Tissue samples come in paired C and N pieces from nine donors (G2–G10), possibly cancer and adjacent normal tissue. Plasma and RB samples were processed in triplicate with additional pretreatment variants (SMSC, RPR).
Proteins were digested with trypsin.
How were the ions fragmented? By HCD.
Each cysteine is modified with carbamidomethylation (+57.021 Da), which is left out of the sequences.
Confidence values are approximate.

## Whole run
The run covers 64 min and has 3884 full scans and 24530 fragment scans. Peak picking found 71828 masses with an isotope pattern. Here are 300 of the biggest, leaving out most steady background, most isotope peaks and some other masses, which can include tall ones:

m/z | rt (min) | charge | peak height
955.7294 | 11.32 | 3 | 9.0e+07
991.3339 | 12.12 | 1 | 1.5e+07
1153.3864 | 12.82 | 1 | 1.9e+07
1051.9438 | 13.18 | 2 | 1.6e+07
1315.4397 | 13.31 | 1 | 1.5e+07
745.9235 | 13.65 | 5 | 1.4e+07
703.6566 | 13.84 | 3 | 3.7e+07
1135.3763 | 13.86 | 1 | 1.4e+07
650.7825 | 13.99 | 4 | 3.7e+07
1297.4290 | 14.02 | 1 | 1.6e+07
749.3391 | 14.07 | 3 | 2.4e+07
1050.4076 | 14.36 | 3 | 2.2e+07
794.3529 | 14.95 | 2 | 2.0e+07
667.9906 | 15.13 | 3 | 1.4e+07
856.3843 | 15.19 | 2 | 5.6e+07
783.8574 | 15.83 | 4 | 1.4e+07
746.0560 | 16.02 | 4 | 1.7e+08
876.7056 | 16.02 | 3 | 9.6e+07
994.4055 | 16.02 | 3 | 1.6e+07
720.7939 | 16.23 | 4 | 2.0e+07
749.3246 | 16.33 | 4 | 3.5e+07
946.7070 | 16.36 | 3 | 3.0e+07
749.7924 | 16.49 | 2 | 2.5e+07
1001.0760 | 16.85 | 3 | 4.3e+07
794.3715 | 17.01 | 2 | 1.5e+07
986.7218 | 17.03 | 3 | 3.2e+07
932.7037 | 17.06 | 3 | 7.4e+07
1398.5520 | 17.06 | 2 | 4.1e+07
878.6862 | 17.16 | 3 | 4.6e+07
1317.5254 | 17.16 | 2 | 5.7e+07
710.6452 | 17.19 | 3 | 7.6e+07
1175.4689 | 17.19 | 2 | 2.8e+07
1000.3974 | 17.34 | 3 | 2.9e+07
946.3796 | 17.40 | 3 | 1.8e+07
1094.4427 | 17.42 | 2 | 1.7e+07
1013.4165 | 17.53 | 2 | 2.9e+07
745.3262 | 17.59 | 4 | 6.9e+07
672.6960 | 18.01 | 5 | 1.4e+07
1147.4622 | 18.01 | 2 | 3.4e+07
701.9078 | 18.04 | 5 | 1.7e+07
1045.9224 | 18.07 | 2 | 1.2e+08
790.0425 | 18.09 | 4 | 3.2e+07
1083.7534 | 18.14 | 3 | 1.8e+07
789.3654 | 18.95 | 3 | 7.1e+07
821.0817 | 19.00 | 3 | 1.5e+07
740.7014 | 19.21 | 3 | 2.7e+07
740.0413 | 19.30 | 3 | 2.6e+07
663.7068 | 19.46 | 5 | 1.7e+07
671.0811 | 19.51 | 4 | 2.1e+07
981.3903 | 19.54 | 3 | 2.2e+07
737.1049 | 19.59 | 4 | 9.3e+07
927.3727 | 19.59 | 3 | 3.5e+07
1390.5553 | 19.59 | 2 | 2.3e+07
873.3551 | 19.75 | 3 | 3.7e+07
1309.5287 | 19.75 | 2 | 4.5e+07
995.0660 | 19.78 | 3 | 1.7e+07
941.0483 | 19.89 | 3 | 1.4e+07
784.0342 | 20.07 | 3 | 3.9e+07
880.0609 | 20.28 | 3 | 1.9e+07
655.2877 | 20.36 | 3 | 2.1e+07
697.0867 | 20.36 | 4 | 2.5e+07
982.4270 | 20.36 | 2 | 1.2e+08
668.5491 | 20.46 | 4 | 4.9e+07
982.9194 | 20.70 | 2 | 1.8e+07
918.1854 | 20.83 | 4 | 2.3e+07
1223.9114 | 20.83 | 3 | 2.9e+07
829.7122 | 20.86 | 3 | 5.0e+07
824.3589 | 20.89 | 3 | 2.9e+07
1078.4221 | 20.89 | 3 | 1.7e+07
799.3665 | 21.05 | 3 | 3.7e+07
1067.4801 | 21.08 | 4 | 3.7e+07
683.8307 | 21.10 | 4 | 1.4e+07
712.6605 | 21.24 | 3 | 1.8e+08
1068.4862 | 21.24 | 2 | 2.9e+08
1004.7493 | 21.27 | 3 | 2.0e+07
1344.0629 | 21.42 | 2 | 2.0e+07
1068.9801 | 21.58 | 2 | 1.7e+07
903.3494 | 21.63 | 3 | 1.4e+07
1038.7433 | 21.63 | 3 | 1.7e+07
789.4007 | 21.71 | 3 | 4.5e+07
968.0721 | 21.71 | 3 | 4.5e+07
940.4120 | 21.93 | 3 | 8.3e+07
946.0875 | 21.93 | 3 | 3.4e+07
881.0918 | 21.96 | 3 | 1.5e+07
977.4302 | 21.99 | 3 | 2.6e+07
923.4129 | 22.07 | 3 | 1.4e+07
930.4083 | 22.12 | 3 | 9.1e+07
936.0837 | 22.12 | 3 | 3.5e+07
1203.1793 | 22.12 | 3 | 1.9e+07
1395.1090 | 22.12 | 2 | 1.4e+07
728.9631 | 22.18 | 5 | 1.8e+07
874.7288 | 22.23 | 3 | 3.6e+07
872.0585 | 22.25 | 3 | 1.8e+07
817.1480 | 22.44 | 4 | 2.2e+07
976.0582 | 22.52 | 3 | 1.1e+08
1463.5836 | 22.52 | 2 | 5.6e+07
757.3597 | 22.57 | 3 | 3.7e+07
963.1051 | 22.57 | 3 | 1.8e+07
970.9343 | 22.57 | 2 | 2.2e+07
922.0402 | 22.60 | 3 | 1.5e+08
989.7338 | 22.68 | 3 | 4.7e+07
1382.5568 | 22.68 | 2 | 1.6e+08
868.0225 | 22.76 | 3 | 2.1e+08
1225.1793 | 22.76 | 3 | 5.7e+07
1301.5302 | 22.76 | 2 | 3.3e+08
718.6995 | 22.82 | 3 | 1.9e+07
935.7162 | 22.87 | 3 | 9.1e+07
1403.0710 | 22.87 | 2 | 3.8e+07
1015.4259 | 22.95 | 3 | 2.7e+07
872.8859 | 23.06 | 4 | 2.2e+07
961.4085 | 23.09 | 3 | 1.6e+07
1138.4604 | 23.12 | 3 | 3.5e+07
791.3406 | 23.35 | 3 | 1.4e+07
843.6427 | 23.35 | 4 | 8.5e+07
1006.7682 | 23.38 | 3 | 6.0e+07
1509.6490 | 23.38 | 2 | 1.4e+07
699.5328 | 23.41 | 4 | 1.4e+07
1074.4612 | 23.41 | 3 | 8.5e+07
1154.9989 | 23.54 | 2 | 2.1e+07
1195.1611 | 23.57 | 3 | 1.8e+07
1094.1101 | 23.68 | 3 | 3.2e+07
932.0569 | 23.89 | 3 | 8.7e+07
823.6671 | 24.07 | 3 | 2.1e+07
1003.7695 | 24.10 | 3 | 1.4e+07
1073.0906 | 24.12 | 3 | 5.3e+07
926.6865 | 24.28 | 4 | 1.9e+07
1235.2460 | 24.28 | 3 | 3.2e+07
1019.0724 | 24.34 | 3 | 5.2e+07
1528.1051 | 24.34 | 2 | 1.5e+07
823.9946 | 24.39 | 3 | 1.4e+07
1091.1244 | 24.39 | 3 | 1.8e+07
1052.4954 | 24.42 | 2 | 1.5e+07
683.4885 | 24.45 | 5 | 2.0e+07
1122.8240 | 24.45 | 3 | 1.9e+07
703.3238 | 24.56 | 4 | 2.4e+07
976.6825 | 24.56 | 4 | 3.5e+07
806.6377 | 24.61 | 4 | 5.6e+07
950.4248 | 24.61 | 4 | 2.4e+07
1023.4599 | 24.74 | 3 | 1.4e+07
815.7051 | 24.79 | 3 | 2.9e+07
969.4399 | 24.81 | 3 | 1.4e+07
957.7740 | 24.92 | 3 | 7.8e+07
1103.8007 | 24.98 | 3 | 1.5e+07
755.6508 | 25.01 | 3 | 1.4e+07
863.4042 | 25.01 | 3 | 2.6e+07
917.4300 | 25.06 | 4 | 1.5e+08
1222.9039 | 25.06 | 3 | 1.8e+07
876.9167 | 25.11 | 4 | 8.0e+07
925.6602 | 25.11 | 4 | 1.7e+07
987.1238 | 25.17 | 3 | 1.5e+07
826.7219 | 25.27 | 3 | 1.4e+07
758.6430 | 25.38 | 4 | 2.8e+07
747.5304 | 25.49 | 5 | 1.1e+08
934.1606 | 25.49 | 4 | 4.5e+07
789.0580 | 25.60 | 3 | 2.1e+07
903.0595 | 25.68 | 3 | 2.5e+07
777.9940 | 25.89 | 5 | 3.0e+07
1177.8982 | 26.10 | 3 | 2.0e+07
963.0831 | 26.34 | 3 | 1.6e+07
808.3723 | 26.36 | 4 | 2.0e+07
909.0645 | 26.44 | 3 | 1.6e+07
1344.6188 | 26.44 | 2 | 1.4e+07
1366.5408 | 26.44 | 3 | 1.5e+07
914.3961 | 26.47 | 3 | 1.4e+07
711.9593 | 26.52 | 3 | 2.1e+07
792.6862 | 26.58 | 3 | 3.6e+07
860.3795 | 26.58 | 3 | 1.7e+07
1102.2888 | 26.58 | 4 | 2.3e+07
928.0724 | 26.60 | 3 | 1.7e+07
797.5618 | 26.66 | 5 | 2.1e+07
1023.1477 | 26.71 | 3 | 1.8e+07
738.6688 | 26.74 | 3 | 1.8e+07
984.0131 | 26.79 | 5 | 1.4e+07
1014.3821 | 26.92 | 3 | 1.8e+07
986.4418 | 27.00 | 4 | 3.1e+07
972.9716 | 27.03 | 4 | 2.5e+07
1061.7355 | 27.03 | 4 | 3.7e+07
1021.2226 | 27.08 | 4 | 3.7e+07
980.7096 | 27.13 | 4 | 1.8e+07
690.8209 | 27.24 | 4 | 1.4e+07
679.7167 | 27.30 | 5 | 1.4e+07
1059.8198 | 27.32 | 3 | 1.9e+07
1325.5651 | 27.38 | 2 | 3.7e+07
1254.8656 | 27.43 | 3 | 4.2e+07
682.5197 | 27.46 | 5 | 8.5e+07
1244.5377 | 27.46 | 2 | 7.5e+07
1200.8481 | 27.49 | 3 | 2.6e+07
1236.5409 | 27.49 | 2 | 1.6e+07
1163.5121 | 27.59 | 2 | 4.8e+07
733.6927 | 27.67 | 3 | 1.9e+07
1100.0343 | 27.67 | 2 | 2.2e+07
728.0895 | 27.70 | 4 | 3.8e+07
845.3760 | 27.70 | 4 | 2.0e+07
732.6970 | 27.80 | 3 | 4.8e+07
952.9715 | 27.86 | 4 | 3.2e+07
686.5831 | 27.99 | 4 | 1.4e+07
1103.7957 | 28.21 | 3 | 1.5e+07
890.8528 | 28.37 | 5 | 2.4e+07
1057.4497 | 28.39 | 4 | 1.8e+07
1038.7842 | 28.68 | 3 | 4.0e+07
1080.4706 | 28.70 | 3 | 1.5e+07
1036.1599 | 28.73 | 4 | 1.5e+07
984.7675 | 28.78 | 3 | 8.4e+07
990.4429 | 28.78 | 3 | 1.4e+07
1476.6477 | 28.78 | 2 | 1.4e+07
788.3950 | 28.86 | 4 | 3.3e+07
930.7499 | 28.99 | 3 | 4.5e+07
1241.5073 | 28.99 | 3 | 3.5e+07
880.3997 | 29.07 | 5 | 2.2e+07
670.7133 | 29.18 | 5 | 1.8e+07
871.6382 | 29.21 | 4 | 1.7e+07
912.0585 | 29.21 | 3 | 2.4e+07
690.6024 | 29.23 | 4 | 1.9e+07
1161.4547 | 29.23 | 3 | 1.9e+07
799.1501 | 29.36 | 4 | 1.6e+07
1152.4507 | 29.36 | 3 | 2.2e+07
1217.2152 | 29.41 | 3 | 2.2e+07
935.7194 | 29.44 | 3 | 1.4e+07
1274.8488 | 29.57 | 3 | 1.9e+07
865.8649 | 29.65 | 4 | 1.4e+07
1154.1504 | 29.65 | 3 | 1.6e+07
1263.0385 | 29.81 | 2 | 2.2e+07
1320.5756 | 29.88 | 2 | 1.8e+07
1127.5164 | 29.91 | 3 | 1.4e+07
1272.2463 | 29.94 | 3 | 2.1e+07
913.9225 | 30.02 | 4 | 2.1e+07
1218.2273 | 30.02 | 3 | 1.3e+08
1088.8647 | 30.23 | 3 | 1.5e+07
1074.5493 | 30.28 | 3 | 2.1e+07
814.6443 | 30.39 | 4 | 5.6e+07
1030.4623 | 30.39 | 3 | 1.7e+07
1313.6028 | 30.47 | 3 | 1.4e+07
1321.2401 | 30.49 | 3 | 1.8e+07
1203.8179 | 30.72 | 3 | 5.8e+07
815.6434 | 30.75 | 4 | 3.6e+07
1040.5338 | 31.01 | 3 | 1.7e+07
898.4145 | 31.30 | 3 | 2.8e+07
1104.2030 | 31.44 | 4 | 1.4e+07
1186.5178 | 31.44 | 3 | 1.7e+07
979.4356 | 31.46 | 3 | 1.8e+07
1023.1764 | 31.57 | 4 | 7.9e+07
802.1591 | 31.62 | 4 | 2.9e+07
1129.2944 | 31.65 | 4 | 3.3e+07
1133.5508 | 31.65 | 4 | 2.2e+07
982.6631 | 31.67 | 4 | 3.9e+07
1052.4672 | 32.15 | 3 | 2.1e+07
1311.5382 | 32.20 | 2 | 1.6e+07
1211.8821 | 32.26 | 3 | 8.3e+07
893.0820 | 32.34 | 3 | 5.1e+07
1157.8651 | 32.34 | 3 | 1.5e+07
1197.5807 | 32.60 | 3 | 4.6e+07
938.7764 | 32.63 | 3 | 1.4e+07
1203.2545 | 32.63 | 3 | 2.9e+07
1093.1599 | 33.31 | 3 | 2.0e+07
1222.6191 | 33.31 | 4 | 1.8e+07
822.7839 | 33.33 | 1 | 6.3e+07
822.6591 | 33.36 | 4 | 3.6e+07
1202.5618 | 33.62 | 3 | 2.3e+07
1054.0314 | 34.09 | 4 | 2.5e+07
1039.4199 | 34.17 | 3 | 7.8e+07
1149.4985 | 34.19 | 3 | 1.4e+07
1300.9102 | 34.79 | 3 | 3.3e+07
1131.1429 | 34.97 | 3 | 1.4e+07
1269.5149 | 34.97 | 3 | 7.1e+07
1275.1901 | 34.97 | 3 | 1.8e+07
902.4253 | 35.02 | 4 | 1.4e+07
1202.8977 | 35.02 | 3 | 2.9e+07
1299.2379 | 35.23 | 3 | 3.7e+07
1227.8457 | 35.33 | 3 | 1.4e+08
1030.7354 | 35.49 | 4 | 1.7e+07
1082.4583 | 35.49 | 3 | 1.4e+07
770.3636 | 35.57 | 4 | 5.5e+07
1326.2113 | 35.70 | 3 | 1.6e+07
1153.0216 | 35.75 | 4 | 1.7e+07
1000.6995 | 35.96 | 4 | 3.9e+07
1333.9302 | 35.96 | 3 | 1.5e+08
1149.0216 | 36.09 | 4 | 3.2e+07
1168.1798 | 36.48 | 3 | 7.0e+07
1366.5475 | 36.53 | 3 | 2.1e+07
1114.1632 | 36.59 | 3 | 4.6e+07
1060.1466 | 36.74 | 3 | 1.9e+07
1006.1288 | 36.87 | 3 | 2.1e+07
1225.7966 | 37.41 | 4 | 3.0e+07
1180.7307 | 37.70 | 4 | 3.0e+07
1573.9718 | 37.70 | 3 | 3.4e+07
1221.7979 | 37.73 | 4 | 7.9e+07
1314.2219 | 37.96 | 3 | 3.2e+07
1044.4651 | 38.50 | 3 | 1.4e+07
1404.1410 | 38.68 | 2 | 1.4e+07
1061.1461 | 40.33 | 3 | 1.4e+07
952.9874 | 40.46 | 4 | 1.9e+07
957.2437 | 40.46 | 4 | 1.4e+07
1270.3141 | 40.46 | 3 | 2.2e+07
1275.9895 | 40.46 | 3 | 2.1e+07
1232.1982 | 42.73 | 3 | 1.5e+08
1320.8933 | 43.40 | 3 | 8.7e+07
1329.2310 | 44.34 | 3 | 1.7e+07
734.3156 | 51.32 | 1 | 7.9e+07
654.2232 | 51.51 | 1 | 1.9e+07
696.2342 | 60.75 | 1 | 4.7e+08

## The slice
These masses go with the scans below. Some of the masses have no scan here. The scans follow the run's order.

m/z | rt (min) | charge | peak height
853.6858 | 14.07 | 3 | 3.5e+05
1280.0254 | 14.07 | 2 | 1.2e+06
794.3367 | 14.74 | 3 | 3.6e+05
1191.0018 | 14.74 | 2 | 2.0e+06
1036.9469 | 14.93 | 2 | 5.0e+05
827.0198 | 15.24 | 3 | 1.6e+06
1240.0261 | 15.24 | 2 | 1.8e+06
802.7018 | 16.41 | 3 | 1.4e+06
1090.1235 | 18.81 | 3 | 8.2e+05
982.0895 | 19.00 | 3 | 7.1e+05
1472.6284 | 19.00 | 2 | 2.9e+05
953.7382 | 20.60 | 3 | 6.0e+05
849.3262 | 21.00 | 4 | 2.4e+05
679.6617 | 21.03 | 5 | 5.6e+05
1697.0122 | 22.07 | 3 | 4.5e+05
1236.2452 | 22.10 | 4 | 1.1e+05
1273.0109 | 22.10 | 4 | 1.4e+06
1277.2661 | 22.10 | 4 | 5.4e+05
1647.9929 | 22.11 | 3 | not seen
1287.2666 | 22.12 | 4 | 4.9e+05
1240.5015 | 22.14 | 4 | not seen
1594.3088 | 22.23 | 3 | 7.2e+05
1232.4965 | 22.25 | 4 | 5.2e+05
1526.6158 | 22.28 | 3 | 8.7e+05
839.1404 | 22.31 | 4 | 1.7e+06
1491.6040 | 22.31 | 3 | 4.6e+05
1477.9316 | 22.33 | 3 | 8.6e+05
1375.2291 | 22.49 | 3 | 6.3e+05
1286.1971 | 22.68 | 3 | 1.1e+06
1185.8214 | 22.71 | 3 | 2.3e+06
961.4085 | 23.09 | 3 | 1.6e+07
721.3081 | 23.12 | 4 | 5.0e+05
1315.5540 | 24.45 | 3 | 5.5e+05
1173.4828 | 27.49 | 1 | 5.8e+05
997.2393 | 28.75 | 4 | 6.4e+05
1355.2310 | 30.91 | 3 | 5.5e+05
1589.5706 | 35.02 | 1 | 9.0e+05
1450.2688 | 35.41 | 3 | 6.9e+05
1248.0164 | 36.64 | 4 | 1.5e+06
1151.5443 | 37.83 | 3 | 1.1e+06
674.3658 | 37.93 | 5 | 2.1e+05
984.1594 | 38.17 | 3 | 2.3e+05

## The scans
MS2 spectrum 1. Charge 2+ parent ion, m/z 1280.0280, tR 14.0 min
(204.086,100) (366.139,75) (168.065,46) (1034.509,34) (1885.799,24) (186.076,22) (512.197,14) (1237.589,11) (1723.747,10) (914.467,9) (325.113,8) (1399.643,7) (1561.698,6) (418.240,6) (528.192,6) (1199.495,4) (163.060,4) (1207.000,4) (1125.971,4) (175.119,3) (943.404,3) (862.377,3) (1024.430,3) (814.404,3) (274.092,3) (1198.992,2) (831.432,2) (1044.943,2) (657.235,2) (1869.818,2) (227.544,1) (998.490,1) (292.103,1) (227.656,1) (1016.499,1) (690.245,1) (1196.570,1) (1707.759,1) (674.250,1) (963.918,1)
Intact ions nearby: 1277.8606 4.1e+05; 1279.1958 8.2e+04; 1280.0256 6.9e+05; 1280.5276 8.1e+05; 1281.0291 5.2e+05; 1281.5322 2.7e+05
ID: AINDTAAR with an N-glycan of about 1728 Da, composition not settled, probable, 90%
Peak identities: 175.119: y(1); 418.240: y(4); 168.065: HexNAc-2H2O; 186.076: HexNAc-H2O; 204.086: HexNAc; 366.139: HexHexNAc; 512.197: HexHexNAcFuc; 528.192: Hex2HexNAc; 831.432: Y0; 862.377: Y5++; 1034.509: Y1; 1237.589: Y2; 1399.643: Y3; 1561.698: Y4; 1723.747: Y5

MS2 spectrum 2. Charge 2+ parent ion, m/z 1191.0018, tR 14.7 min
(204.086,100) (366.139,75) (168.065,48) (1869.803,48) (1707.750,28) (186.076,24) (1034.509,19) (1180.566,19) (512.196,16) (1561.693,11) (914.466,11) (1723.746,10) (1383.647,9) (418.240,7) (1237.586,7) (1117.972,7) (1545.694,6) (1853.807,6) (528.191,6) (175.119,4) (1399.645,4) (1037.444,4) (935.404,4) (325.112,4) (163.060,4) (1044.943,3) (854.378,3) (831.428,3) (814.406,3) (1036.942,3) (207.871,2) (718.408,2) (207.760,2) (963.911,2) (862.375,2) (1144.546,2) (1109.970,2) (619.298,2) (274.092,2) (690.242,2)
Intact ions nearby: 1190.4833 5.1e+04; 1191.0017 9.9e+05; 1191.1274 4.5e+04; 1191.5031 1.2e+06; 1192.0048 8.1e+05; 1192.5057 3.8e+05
ID: AINDTAAR, glycosylated (about 1550 Da of glycan, composition uncertain), probable, 90%
Peak identities: 175.119: y(1); 418.240: y(4); 168.065: HexNAc-2H2O; 186.076: HexNAc-H2O; 204.086: HexNAc; 366.139: HexHexNAc; 512.196: HexHexNAcFuc; 528.191: Hex2HexNAc; 619.298: Y2++; 831.428: Y0; 862.375: Y5++; 1034.509: Y1; 1180.566: Y1+Fuc; 1237.586: Y2; 1383.647: Y2+Fuc; 1399.645: Y3; 1561.693: Y4; 1723.746: Y5

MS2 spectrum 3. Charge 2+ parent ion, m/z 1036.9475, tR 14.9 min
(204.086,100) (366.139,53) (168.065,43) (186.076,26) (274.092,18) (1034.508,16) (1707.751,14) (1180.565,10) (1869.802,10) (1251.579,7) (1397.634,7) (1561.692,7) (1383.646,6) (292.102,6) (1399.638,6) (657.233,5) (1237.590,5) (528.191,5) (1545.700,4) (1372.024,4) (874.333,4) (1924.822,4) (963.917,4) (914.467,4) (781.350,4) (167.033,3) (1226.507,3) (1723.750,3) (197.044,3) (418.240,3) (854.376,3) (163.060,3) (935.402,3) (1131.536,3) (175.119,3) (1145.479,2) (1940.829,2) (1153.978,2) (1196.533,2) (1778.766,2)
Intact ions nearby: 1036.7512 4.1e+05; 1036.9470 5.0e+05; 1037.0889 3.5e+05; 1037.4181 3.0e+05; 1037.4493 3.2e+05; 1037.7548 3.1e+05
ID: AINDTAAR with an N-glycan of about 1241 Da, composition not settled, probable, 90%
Peak identities: 175.119: y(1); 418.240: y(4); 168.065: HexNAc-2H2O; 186.076: HexNAc-H2O; 204.086: HexNAc; 366.139: HexHexNAc; 528.191: Hex2HexNAc; 781.350: Y4++; 1034.508: Y1; 1180.565: Y1+Fuc; 1237.590: Y2; 1383.646: Y2+Fuc; 1399.638: Y3; 1561.692: Y4; 1723.750: Y5

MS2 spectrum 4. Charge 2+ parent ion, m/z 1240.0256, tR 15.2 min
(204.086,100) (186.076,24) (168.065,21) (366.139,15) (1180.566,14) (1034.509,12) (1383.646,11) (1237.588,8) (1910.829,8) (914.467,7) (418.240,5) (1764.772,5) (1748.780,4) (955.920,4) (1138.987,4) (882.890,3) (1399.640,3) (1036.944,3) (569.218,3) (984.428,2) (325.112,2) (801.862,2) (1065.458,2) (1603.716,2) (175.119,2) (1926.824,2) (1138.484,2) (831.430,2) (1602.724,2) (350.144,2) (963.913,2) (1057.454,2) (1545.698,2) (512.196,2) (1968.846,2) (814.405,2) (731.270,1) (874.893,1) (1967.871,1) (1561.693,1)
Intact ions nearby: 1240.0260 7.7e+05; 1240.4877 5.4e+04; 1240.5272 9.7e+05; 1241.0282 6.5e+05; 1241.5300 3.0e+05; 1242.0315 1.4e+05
ID: AIN[Glycan:HexNAc5Hex3Fuc1]DTAAR, probable, 90%
Peak identities: 175.119: y(1); 418.240: y(4); 168.065: HexNAc-2H2O; 186.076: HexNAc-H2O; 204.086: HexNAc; 366.139: HexHexNAc; 512.196: HexHexNAcFuc; 831.430: Y0; 1034.509: Y1; 1180.566: Y1+Fuc; 1237.588: Y2; 1383.646: Y2+Fuc; 1399.640: Y3; 1561.693: Y4

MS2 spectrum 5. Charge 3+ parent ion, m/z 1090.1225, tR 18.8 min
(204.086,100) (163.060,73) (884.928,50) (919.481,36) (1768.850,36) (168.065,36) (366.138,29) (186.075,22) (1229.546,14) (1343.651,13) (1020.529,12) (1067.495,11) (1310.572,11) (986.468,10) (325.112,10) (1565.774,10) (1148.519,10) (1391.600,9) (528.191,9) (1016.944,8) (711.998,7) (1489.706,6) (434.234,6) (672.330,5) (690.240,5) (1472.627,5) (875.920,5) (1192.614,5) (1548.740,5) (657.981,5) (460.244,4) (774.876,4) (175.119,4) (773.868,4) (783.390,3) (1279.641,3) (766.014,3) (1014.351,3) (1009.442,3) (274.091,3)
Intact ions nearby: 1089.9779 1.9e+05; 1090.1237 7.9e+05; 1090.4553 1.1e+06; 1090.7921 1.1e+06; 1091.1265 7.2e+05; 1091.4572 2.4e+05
ID: ATNSTATPSSTLGTTR carrying about 1703 Da of N-glycan of unsettled composition, probable, 90%
Peak identities: 175.119: y(1); 434.234: y(4); 919.481: y(9); 460.244: y(9)++; 1020.529: y(10); 1192.614: y(12); 1279.641: y(13); 168.065: HexNAc-2H2O; 186.075: HexNAc-H2O; 204.086: HexNAc; 366.138: HexHexNAc; 528.191: Hex2HexNAc; 657.981: Y2+++; 711.998: Y3+++; 766.014: Y4+++; 783.390: Y0++; 884.928: Y1++; 986.468: Y2++; 1067.495: Y3++; 1148.519: Y4++; 1229.546: Y5++; 1565.774: Y0; 1768.850: Y1

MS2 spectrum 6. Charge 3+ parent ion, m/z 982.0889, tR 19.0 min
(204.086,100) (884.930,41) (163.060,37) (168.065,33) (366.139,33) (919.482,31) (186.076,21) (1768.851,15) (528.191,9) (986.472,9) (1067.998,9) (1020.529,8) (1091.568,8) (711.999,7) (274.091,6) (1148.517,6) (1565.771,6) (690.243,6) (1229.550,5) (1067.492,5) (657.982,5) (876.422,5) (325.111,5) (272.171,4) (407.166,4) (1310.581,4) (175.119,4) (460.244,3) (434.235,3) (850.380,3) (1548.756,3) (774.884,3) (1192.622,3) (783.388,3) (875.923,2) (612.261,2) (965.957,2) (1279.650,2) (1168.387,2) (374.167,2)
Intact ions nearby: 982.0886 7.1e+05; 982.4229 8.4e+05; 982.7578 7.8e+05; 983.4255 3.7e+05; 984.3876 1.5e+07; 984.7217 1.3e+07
ID: ATNSTATPSSTLGTTR carrying about 1378 Da of N-glycan of unsettled composition, probable, 90%
Peak identities: 175.119: y(1); 434.235: y(4); 919.482: y(9); 460.244: y(9)++; 1020.529: y(10); 1091.568: y(11); 1192.622: y(12); 1279.650: y(13); 374.167: b(4); 168.065: HexNAc-2H2O; 186.076: HexNAc-H2O; 204.086: HexNAc; 366.139: HexHexNAc; 528.191: Hex2HexNAc; 657.982: Y2+++; 711.999: Y3+++; 783.388: Y0++; 884.930: Y1++; 986.472: Y2++; 1067.492: Y3++; 1148.517: Y4++; 1229.550: Y5++; 1565.771: Y0; 1768.851: Y1; 1067.998: Y3++ isotope

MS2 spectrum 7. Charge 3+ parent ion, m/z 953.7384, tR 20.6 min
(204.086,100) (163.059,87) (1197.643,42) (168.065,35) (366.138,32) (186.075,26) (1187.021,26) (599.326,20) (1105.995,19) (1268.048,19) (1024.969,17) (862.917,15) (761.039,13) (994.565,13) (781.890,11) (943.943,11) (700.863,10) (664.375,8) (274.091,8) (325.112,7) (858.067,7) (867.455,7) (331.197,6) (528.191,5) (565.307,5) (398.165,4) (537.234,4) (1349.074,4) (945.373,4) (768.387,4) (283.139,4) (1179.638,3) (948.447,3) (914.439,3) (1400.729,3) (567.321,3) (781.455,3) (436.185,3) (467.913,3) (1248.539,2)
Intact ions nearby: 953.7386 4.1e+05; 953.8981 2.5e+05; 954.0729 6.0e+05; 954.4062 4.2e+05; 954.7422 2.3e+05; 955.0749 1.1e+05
ID: NVTLHVPSK, glycosylated (about 1865 Da of glycan, composition uncertain), probable, 90%
Peak identities: 331.197: y(3); 567.321: y(5); 781.455: y(7); 565.307: b(5); 664.375: b(6); 168.065: HexNAc-2H2O; 186.075: HexNAc-H2O; 204.086: HexNAc; 366.138: HexHexNAc; 528.191: Hex2HexNAc; 599.326: Y1++; 700.863: Y2++; 781.890: Y3++; 862.917: Y4++; 943.943: Y5++; 994.565: Y0; 1197.643: Y1; 1400.729: Y2

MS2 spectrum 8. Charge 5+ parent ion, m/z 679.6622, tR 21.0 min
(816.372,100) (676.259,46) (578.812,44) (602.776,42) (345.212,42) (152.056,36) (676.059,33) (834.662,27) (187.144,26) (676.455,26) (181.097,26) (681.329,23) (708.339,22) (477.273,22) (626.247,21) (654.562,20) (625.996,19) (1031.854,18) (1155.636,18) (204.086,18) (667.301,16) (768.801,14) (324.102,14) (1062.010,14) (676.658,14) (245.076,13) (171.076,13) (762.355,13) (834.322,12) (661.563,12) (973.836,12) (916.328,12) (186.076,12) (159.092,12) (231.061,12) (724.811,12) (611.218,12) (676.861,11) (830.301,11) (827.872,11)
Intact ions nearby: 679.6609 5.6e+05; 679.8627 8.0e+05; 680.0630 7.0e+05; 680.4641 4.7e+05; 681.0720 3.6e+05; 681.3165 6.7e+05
ID: YCSEHSVNEHEDGDGDDDEGDDEEWKPTK, probable, 90%
Peak identities: 345.212: y(3); 602.776: y(10)++; 667.301: y(11)++; 724.811: y(12)++; 324.102: b(2); 830.301: b(14)++; 916.328: b(16)++; 611.218: b(16)+++; 973.836: b(17)++; 676.059: parent-H2O^5; 676.259: parent-NH3^5; 159.092: immonium W; 676.455: parent-NH3^5 isotope; 676.658: parent-NH3^5 2nd isotope; 676.861: parent-NH3^5 3rd isotope

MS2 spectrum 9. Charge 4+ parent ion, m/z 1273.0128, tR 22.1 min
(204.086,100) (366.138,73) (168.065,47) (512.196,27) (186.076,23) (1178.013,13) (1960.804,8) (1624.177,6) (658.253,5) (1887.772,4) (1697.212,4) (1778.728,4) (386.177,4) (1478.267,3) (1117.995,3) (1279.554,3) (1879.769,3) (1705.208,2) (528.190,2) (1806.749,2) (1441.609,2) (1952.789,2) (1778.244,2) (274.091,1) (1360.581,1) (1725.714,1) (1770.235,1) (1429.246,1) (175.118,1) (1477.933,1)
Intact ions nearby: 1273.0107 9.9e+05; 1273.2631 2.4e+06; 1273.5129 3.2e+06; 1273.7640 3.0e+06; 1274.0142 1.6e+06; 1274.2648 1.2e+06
ID: unassigned

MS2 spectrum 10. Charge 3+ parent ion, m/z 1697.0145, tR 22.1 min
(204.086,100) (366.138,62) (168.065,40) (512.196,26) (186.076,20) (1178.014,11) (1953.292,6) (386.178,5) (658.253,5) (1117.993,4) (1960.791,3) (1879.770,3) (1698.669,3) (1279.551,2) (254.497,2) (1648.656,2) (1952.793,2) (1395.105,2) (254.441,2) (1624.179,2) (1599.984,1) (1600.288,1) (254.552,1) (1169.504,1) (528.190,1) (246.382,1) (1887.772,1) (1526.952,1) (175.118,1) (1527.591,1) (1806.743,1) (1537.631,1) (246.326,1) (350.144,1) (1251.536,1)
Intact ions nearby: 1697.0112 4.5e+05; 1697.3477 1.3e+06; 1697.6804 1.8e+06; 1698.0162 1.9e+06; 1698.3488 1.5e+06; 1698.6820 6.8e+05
ID: unknown

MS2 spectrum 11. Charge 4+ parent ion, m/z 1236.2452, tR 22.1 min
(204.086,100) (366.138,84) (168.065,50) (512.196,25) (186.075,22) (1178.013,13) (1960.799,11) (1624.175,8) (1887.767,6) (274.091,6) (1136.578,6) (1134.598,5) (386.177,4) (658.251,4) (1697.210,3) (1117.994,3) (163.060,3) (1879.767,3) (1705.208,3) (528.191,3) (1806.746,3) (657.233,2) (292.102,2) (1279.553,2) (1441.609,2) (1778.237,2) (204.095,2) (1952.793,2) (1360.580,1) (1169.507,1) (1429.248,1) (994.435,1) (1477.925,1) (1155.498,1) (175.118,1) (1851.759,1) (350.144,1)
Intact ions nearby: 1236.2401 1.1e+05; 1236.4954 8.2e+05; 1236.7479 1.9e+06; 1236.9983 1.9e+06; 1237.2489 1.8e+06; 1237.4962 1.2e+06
ID: none found

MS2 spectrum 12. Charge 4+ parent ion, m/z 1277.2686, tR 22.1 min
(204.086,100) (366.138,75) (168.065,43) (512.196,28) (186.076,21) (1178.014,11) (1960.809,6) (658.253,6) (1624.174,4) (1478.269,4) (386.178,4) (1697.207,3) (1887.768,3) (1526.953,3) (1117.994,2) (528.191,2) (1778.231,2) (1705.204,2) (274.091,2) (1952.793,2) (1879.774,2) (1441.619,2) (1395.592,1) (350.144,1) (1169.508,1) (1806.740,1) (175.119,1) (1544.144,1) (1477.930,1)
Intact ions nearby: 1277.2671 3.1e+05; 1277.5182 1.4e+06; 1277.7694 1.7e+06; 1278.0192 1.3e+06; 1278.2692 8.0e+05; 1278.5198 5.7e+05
ID: unknown

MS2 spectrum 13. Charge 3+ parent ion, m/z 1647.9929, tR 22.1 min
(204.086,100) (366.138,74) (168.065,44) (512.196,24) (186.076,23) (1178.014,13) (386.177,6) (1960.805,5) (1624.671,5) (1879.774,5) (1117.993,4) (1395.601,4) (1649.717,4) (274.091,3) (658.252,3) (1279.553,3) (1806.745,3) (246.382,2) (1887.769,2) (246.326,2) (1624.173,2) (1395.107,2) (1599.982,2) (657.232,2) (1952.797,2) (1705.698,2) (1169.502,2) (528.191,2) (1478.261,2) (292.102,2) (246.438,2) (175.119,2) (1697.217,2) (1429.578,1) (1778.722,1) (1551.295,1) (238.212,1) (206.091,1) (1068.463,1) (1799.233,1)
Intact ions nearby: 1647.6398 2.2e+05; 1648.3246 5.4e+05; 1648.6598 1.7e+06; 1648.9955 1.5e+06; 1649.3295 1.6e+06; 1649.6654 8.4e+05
ID: not identified

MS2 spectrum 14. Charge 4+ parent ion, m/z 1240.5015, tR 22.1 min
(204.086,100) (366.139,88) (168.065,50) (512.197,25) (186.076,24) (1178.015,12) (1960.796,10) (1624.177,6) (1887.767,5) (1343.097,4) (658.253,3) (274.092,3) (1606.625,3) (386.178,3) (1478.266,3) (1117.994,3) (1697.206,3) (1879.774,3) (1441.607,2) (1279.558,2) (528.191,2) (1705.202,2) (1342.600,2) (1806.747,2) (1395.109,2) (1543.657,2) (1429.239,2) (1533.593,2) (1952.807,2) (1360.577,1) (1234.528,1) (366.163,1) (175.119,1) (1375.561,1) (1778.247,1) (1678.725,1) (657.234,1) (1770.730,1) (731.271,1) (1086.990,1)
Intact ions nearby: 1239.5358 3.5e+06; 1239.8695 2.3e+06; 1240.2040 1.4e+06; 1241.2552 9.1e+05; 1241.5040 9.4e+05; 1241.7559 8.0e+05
ID: unidentified

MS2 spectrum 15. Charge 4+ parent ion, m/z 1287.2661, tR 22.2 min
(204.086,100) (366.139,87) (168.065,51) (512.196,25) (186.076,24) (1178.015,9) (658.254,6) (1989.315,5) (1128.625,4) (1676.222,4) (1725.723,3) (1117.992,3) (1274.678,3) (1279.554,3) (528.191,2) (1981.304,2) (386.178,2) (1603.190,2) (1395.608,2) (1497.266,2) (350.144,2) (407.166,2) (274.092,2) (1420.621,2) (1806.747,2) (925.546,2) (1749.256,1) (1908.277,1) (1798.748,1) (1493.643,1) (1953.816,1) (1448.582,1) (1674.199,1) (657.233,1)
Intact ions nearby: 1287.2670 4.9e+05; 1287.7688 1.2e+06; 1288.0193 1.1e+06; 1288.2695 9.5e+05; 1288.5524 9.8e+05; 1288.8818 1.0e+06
ID: unknown

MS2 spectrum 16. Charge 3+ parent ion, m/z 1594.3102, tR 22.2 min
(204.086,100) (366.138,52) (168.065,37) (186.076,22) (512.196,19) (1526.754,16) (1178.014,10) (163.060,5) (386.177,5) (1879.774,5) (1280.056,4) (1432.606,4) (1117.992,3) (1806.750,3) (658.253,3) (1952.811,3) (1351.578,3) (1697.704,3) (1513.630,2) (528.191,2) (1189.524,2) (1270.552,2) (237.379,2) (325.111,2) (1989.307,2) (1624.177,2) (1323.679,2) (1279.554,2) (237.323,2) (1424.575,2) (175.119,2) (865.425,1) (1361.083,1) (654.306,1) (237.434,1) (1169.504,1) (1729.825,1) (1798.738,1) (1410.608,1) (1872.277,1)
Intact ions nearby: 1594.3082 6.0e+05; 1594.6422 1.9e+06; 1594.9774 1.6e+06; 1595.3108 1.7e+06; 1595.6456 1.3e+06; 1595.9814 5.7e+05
ID: unknown

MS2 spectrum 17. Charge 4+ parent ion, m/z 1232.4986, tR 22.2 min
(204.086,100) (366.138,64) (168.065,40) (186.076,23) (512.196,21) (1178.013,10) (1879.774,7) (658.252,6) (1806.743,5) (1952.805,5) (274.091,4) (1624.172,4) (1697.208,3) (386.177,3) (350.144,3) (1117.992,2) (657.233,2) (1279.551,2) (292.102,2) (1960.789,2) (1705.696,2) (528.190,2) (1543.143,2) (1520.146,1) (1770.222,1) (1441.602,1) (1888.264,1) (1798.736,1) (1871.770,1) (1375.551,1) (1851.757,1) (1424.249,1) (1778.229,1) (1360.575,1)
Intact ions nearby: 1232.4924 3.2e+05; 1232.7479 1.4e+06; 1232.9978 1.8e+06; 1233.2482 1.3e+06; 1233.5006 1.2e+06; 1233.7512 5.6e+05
ID: no confident match

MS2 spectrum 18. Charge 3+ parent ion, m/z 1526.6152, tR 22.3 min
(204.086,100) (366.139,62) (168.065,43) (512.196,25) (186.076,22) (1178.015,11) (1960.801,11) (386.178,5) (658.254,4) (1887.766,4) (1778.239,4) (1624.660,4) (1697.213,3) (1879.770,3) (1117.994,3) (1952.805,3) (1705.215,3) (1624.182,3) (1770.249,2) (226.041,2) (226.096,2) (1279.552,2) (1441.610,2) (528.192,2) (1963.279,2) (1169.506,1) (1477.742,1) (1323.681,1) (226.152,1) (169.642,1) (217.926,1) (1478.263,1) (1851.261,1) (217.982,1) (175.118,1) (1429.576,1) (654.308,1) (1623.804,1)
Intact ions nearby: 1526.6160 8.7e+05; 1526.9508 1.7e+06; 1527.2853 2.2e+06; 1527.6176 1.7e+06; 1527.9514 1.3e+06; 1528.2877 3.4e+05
ID: not identified

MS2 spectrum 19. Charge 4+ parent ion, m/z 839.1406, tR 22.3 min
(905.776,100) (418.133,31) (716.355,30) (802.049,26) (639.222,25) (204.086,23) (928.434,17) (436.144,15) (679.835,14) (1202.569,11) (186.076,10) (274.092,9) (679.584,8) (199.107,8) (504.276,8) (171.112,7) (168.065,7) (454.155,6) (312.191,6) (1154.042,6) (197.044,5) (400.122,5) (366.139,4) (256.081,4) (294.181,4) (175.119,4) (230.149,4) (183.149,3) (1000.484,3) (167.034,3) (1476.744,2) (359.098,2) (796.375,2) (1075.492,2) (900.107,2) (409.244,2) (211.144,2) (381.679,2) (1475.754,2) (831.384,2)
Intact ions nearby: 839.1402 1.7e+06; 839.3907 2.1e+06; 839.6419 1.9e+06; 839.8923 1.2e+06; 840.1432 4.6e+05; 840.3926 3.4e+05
ID: unassigned

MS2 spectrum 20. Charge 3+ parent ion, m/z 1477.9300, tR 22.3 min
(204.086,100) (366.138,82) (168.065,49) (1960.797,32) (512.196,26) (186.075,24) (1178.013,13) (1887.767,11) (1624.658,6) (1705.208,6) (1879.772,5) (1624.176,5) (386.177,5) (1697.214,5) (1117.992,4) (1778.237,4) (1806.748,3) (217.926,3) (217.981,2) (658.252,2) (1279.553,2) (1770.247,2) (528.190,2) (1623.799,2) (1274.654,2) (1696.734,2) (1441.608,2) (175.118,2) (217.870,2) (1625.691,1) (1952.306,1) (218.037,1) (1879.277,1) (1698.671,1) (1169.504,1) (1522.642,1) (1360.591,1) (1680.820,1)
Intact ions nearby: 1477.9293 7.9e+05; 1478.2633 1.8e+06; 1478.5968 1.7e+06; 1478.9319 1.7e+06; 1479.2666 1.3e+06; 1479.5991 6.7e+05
ID: unassigned

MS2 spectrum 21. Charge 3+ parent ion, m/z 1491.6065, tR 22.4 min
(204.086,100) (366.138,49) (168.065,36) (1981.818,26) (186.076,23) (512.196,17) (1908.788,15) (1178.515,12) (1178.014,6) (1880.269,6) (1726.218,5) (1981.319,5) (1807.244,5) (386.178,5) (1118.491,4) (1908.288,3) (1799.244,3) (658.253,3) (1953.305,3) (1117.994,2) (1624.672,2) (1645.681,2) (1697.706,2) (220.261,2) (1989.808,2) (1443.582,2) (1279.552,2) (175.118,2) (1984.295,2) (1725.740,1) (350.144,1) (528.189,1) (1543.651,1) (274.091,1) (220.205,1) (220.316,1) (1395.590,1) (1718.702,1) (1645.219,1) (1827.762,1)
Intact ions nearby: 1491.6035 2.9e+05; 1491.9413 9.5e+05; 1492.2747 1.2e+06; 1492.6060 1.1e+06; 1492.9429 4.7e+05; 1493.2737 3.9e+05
ID: unassigned

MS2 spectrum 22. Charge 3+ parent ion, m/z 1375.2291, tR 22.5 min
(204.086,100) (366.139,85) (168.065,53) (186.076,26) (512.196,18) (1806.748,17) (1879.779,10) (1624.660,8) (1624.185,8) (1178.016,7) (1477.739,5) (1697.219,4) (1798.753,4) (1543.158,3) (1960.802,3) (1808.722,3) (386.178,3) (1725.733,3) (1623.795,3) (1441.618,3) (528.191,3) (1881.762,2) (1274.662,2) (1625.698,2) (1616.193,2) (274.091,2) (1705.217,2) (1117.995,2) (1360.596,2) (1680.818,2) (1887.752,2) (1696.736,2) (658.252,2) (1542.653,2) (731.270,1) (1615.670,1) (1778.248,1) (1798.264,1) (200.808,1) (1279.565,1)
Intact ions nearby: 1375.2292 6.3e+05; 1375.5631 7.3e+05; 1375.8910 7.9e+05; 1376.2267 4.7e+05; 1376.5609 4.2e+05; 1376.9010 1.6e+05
ID: unknown

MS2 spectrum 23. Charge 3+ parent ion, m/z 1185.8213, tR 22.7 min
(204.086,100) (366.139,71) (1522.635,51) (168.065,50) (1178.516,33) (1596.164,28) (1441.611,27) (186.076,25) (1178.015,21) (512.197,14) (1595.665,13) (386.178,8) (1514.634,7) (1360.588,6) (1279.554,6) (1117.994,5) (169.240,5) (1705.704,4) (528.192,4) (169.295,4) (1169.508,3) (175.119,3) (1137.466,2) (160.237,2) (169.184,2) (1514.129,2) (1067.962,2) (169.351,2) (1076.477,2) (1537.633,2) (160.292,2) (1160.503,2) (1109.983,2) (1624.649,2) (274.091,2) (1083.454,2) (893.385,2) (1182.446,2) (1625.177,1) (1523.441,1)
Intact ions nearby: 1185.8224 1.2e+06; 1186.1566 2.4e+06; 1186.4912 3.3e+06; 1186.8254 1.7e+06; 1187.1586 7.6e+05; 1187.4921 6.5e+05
ID: RNDAGSYECEIQNPASAN[Glycan:HexNAc3Hex4Fuc1]R, probable, 90%
Peak identities: 175.119: y(1); 386.178: b(3); 1182.446: b(10); 1537.633: b(13); 168.065: HexNAc-2H2O; 186.076: HexNAc-H2O; 204.086: HexNAc; 366.139: HexHexNAc; 512.197: HexHexNAcFuc; 528.192: Hex2HexNAc; 1076.477: Y0++; 1178.015: Y1++; 1279.554: Y2++; 1360.588: Y3++; 1441.611: Y4++; 1522.635: Y5++; 1178.516: Y1++ isotope

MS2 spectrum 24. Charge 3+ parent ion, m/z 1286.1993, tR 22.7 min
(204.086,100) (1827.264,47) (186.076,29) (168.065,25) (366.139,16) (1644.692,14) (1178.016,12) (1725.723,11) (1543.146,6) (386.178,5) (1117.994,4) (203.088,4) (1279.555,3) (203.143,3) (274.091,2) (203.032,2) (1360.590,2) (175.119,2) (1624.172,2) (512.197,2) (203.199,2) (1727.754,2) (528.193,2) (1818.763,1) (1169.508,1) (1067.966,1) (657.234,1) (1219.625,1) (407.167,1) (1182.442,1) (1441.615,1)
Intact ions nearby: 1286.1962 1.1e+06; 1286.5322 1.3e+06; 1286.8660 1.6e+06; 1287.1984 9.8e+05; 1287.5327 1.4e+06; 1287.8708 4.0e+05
ID: none found

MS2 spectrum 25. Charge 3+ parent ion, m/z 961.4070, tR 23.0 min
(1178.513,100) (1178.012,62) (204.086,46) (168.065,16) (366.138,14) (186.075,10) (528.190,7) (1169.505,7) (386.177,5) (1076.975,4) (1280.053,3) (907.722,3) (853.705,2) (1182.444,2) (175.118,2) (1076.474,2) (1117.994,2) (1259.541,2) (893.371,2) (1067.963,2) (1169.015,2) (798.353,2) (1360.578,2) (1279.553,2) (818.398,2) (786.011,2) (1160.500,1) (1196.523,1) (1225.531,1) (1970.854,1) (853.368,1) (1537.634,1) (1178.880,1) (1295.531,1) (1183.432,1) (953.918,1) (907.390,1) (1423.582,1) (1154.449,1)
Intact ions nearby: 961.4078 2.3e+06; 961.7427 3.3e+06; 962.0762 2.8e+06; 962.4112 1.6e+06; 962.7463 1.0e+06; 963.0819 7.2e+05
ID: RNDAGSYECEIQNPASAN[Glycan:HexNAc2Hex2]R, probable, 90%
Peak identities: 175.118: y(1); 386.177: b(3); 893.371: b(8); 1182.444: b(10); 1295.531: b(11); 1423.582: b(12); 1537.634: b(13); 853.368: b(15)++; 1154.449: a(10); 168.065: HexNAc-2H2O; 186.075: HexNAc-H2O; 204.086: HexNAc; 366.138: HexHexNAc; 528.190: Hex2HexNAc; 907.390: Y3+++; 1076.474: Y0++; 1178.012: Y1++; 1279.553: Y2++; 1360.578: Y3++; 907.722: Y3+++ isotope; 1076.975: Y0++ isotope; 1178.513: Y1++ isotope; 1280.053: Y2++ isotope

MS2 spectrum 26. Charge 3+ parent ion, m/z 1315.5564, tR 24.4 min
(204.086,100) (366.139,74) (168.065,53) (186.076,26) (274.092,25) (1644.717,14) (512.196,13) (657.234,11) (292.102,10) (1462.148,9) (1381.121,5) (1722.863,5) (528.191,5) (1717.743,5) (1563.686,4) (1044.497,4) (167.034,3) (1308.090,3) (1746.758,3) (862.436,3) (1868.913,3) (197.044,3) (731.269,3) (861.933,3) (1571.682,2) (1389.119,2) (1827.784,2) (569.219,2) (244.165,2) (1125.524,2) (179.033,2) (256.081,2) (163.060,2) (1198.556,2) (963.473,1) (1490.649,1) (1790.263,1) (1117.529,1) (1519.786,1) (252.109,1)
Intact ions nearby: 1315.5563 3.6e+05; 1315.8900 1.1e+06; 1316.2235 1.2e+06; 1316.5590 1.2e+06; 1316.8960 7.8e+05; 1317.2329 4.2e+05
ID: no reliable match

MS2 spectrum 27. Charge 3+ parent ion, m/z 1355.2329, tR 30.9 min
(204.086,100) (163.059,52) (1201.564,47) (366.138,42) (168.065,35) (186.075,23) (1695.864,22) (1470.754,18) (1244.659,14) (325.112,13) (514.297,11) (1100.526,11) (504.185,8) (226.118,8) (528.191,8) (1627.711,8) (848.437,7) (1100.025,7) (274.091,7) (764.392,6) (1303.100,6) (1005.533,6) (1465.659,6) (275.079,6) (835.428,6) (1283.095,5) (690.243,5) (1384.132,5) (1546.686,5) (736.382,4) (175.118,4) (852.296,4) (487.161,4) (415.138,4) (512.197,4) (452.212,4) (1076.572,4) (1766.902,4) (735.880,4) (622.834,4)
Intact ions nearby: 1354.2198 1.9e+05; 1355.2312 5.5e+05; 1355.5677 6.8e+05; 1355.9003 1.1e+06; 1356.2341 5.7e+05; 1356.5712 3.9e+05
ID: NCSAAPQPEPAAGLASYPELR, glycosylated (about 1865 Da of glycan, composition uncertain), probable, 90%
Peak identities: 175.118: y(1); 514.297: y(4); 764.392: y(6); 835.428: y(7); 1005.533: y(9); 1076.572: y(10); 1244.659: y(12); 622.834: y(12)++; 1470.754: y(14); 735.880: y(14)++; 1695.864: y(16); 848.437: y(16)++; 1766.902: y(17); 275.079: b(2); 504.185: b(5); 415.138: b(4)-H2O; 487.161: b(5)-NH3; 168.065: HexNAc-2H2O; 186.075: HexNAc-H2O; 204.086: HexNAc; 366.138: HexHexNAc; 528.191: Hex2HexNAc; 1100.025: Y0++; 1201.564: Y1++; 1303.100: Y2++; 1384.132: Y3++; 226.118: internal PQ; 452.212: internal PQPE; 736.382: y(14)++ isotope; 1100.526: Y0++ isotope

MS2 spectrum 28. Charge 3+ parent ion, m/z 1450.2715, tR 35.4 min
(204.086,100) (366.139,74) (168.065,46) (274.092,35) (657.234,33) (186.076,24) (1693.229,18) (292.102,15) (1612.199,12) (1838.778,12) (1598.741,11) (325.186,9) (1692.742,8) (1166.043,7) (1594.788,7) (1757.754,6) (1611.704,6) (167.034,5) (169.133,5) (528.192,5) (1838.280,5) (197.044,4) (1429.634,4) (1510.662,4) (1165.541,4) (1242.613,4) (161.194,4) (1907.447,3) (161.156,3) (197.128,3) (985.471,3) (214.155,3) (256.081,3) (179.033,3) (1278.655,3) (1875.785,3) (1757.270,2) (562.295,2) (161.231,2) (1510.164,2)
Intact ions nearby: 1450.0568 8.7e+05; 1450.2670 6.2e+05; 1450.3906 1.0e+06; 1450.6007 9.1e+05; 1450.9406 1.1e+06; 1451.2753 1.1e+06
ID: EN[Glycan:HexNAc4Hex6Fuc1NeuAc1]LTAPGSDSAVFFEQGTTR, probable, 90%
Peak identities: 562.295: y(5); 985.471: y(8); 1242.613: y(11); 1598.741: y(15); 168.065: HexNAc-2H2O; 186.076: HexNAc-H2O; 204.086: HexNAc; 274.092: NeuAc-H2O; 292.102: NeuAc; 366.139: HexHexNAc; 528.192: Hex2HexNAc; 657.234: HexHexNAcNeuAc; 1165.541: Y1++; 1510.164: Y5++; 1166.043: Y1++ isotope; 1510.662: Y5++ isotope

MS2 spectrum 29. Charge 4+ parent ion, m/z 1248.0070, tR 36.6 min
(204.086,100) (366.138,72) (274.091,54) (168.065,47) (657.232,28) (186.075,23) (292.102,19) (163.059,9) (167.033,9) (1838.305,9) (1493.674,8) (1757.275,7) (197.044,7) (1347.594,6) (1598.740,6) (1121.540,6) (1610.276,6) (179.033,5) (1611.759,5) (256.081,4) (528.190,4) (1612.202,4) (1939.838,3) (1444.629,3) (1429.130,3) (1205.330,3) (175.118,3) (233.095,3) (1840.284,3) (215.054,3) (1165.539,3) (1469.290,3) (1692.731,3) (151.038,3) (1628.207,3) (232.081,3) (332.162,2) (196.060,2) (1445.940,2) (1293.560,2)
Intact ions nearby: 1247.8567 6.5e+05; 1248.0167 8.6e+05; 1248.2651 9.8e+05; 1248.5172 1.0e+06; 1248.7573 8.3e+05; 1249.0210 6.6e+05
ID: not identified

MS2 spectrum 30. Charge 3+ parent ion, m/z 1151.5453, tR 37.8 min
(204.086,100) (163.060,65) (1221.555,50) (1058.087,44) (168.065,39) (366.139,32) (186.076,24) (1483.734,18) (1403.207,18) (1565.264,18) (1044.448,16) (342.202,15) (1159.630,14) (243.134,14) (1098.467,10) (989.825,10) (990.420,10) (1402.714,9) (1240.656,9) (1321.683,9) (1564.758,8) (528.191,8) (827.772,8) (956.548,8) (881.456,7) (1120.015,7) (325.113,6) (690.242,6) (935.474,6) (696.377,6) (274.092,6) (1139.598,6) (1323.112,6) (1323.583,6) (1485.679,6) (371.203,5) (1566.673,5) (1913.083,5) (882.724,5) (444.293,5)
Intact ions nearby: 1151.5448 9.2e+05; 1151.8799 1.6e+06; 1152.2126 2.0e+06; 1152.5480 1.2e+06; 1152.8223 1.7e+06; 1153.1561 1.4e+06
ID: unassigned

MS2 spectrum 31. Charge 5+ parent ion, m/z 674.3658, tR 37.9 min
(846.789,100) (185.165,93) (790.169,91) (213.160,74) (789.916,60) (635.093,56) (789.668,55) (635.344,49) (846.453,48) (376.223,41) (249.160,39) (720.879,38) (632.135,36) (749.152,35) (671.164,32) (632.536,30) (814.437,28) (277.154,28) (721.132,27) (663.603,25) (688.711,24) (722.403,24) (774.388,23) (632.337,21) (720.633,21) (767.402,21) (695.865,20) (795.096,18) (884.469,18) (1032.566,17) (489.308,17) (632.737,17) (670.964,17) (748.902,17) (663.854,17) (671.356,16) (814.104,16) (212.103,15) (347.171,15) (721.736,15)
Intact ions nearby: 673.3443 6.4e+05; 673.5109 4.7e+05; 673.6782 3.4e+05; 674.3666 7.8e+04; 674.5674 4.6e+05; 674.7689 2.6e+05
ID: LVYLVENPGGYVAYSKAATVTGKLVHANFGTK, probable, 90%
Peak identities: 774.388: y(7); 1032.566: y(20)++; 688.711: y(20)+++; 721.736: y(21)+++; 795.096: y(23)+++; 814.104: y(24)+++; 846.453: y(25)+++; 884.469: y(26)+++; 213.160: b(2); 376.223: b(3); 489.308: b(4); 814.437: b(7)-NH3; 185.165: a(2); 670.964: parent-NH3^5; 212.103: internal PGG; 671.164: parent-NH3^5 isotope; 846.789: y(25)+++ isotope

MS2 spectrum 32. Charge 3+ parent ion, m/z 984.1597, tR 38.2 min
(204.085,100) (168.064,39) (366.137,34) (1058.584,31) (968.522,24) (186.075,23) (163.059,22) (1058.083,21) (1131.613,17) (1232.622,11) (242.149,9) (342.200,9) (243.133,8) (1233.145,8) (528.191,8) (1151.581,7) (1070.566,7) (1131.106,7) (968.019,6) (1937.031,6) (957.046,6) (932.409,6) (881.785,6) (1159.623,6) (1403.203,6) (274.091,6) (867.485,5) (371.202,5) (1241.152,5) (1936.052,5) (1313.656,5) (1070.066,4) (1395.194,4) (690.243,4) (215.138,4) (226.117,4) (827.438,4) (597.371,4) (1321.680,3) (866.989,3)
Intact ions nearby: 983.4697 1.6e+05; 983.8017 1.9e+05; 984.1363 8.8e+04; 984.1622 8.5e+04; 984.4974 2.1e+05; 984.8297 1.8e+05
ID: IEVLVSNATQFIILHSK carrying about 1038 Da of N-glycan of unsettled composition, probable, 90%
Peak identities: 371.202: y(3); 597.371: y(5); 243.133: b(2); 342.200: b(3); 215.138: a(2); 168.064: HexNAc-2H2O; 186.075: HexNAc-H2O; 204.085: HexNAc; 366.137: HexHexNAc; 528.191: Hex2HexNAc; 827.438: Y3+++; 1058.083: Y1++; 1131.106: Y1+Fuc++; 1159.623: Y2++; 1321.680: Y4++; 1058.584: Y1++ isotope; 1131.613: Y1+Fuc++ isotope

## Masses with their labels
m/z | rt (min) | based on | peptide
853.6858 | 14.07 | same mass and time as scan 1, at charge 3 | AINDTAAR, glycosylated (about 1728 Da of glycan, composition uncertain)
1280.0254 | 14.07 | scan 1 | AINDTAAR with an N-glycan of about 1728 Da, composition not settled
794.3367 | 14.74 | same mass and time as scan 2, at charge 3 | AINDTAAR carrying about 1550 Da of N-glycan of unsettled composition
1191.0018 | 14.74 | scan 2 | AINDTAAR with an N-glycan of about 1550 Da, composition not settled
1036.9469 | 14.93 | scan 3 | AINDTAAR plus an N-glycan near 1241 Da; its composition is open
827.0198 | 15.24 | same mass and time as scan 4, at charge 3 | AIN[Glycan:HexNAc5Hex3Fuc1]DTAAR
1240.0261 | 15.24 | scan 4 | AIN[Glycan:HexNAc5Hex3Fuc1]DTAAR
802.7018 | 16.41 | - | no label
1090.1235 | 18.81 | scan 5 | ATNSTATPSSTLGTTR, glycosylated (about 1703 Da of glycan, composition uncertain)
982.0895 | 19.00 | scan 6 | ATNSTATPSSTLGTTR with an N-glycan of about 1378 Da, composition not settled
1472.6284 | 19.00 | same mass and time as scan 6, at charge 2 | ATNSTATPSSTLGTTR plus an N-glycan near 1378 Da; its composition is open
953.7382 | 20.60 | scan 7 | NVTLHVPSK plus an N-glycan near 1865 Da; its composition is open
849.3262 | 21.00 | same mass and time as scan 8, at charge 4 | YCSEHSVNEHEDGDGDDDEGDDEEWKPTK
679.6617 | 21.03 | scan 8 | YCSEHSVNEHEDGDGDDDEGDDEEWKPTK
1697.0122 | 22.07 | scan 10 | no label
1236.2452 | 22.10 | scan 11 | no label
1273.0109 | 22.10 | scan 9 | no label
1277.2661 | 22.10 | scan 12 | no label
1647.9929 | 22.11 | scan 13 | no label
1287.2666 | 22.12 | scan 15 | no label
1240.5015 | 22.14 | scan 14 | no label
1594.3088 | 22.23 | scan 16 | no label
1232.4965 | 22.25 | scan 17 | no label
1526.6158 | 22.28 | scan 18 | no label
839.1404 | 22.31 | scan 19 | no label
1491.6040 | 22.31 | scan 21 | no label
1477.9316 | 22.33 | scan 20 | no label
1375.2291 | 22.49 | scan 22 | no label
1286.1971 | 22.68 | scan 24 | no label
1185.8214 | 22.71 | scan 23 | RNDAGSYECEIQNPASAN[Glycan:HexNAc3Hex4Fuc1]R
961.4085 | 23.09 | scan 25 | RNDAGSYECEIQNPASAN[Glycan:HexNAc2Hex2]R
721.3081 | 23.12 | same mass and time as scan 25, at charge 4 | RNDAGSYECEIQNPASAN[Glycan:HexNAc2Hex2]R
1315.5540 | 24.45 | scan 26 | no label
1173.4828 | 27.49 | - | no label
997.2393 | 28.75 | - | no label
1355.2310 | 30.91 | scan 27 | NCSAAPQPEPAAGLASYPELR plus an N-glycan near 1865 Da; its composition is open
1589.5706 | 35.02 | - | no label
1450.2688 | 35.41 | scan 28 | EN[Glycan:HexNAc4Hex6Fuc1NeuAc1]LTAPGSDSAVFFEQGTTR
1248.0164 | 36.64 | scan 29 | no label
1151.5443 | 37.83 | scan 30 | no label
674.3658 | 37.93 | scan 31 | LVYLVENPGGYVAYSKAATVTGKLVHANFGTK
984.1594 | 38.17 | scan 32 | IEVLVSNATQFIILHSK, glycosylated (about 1038 Da of glycan, composition uncertain)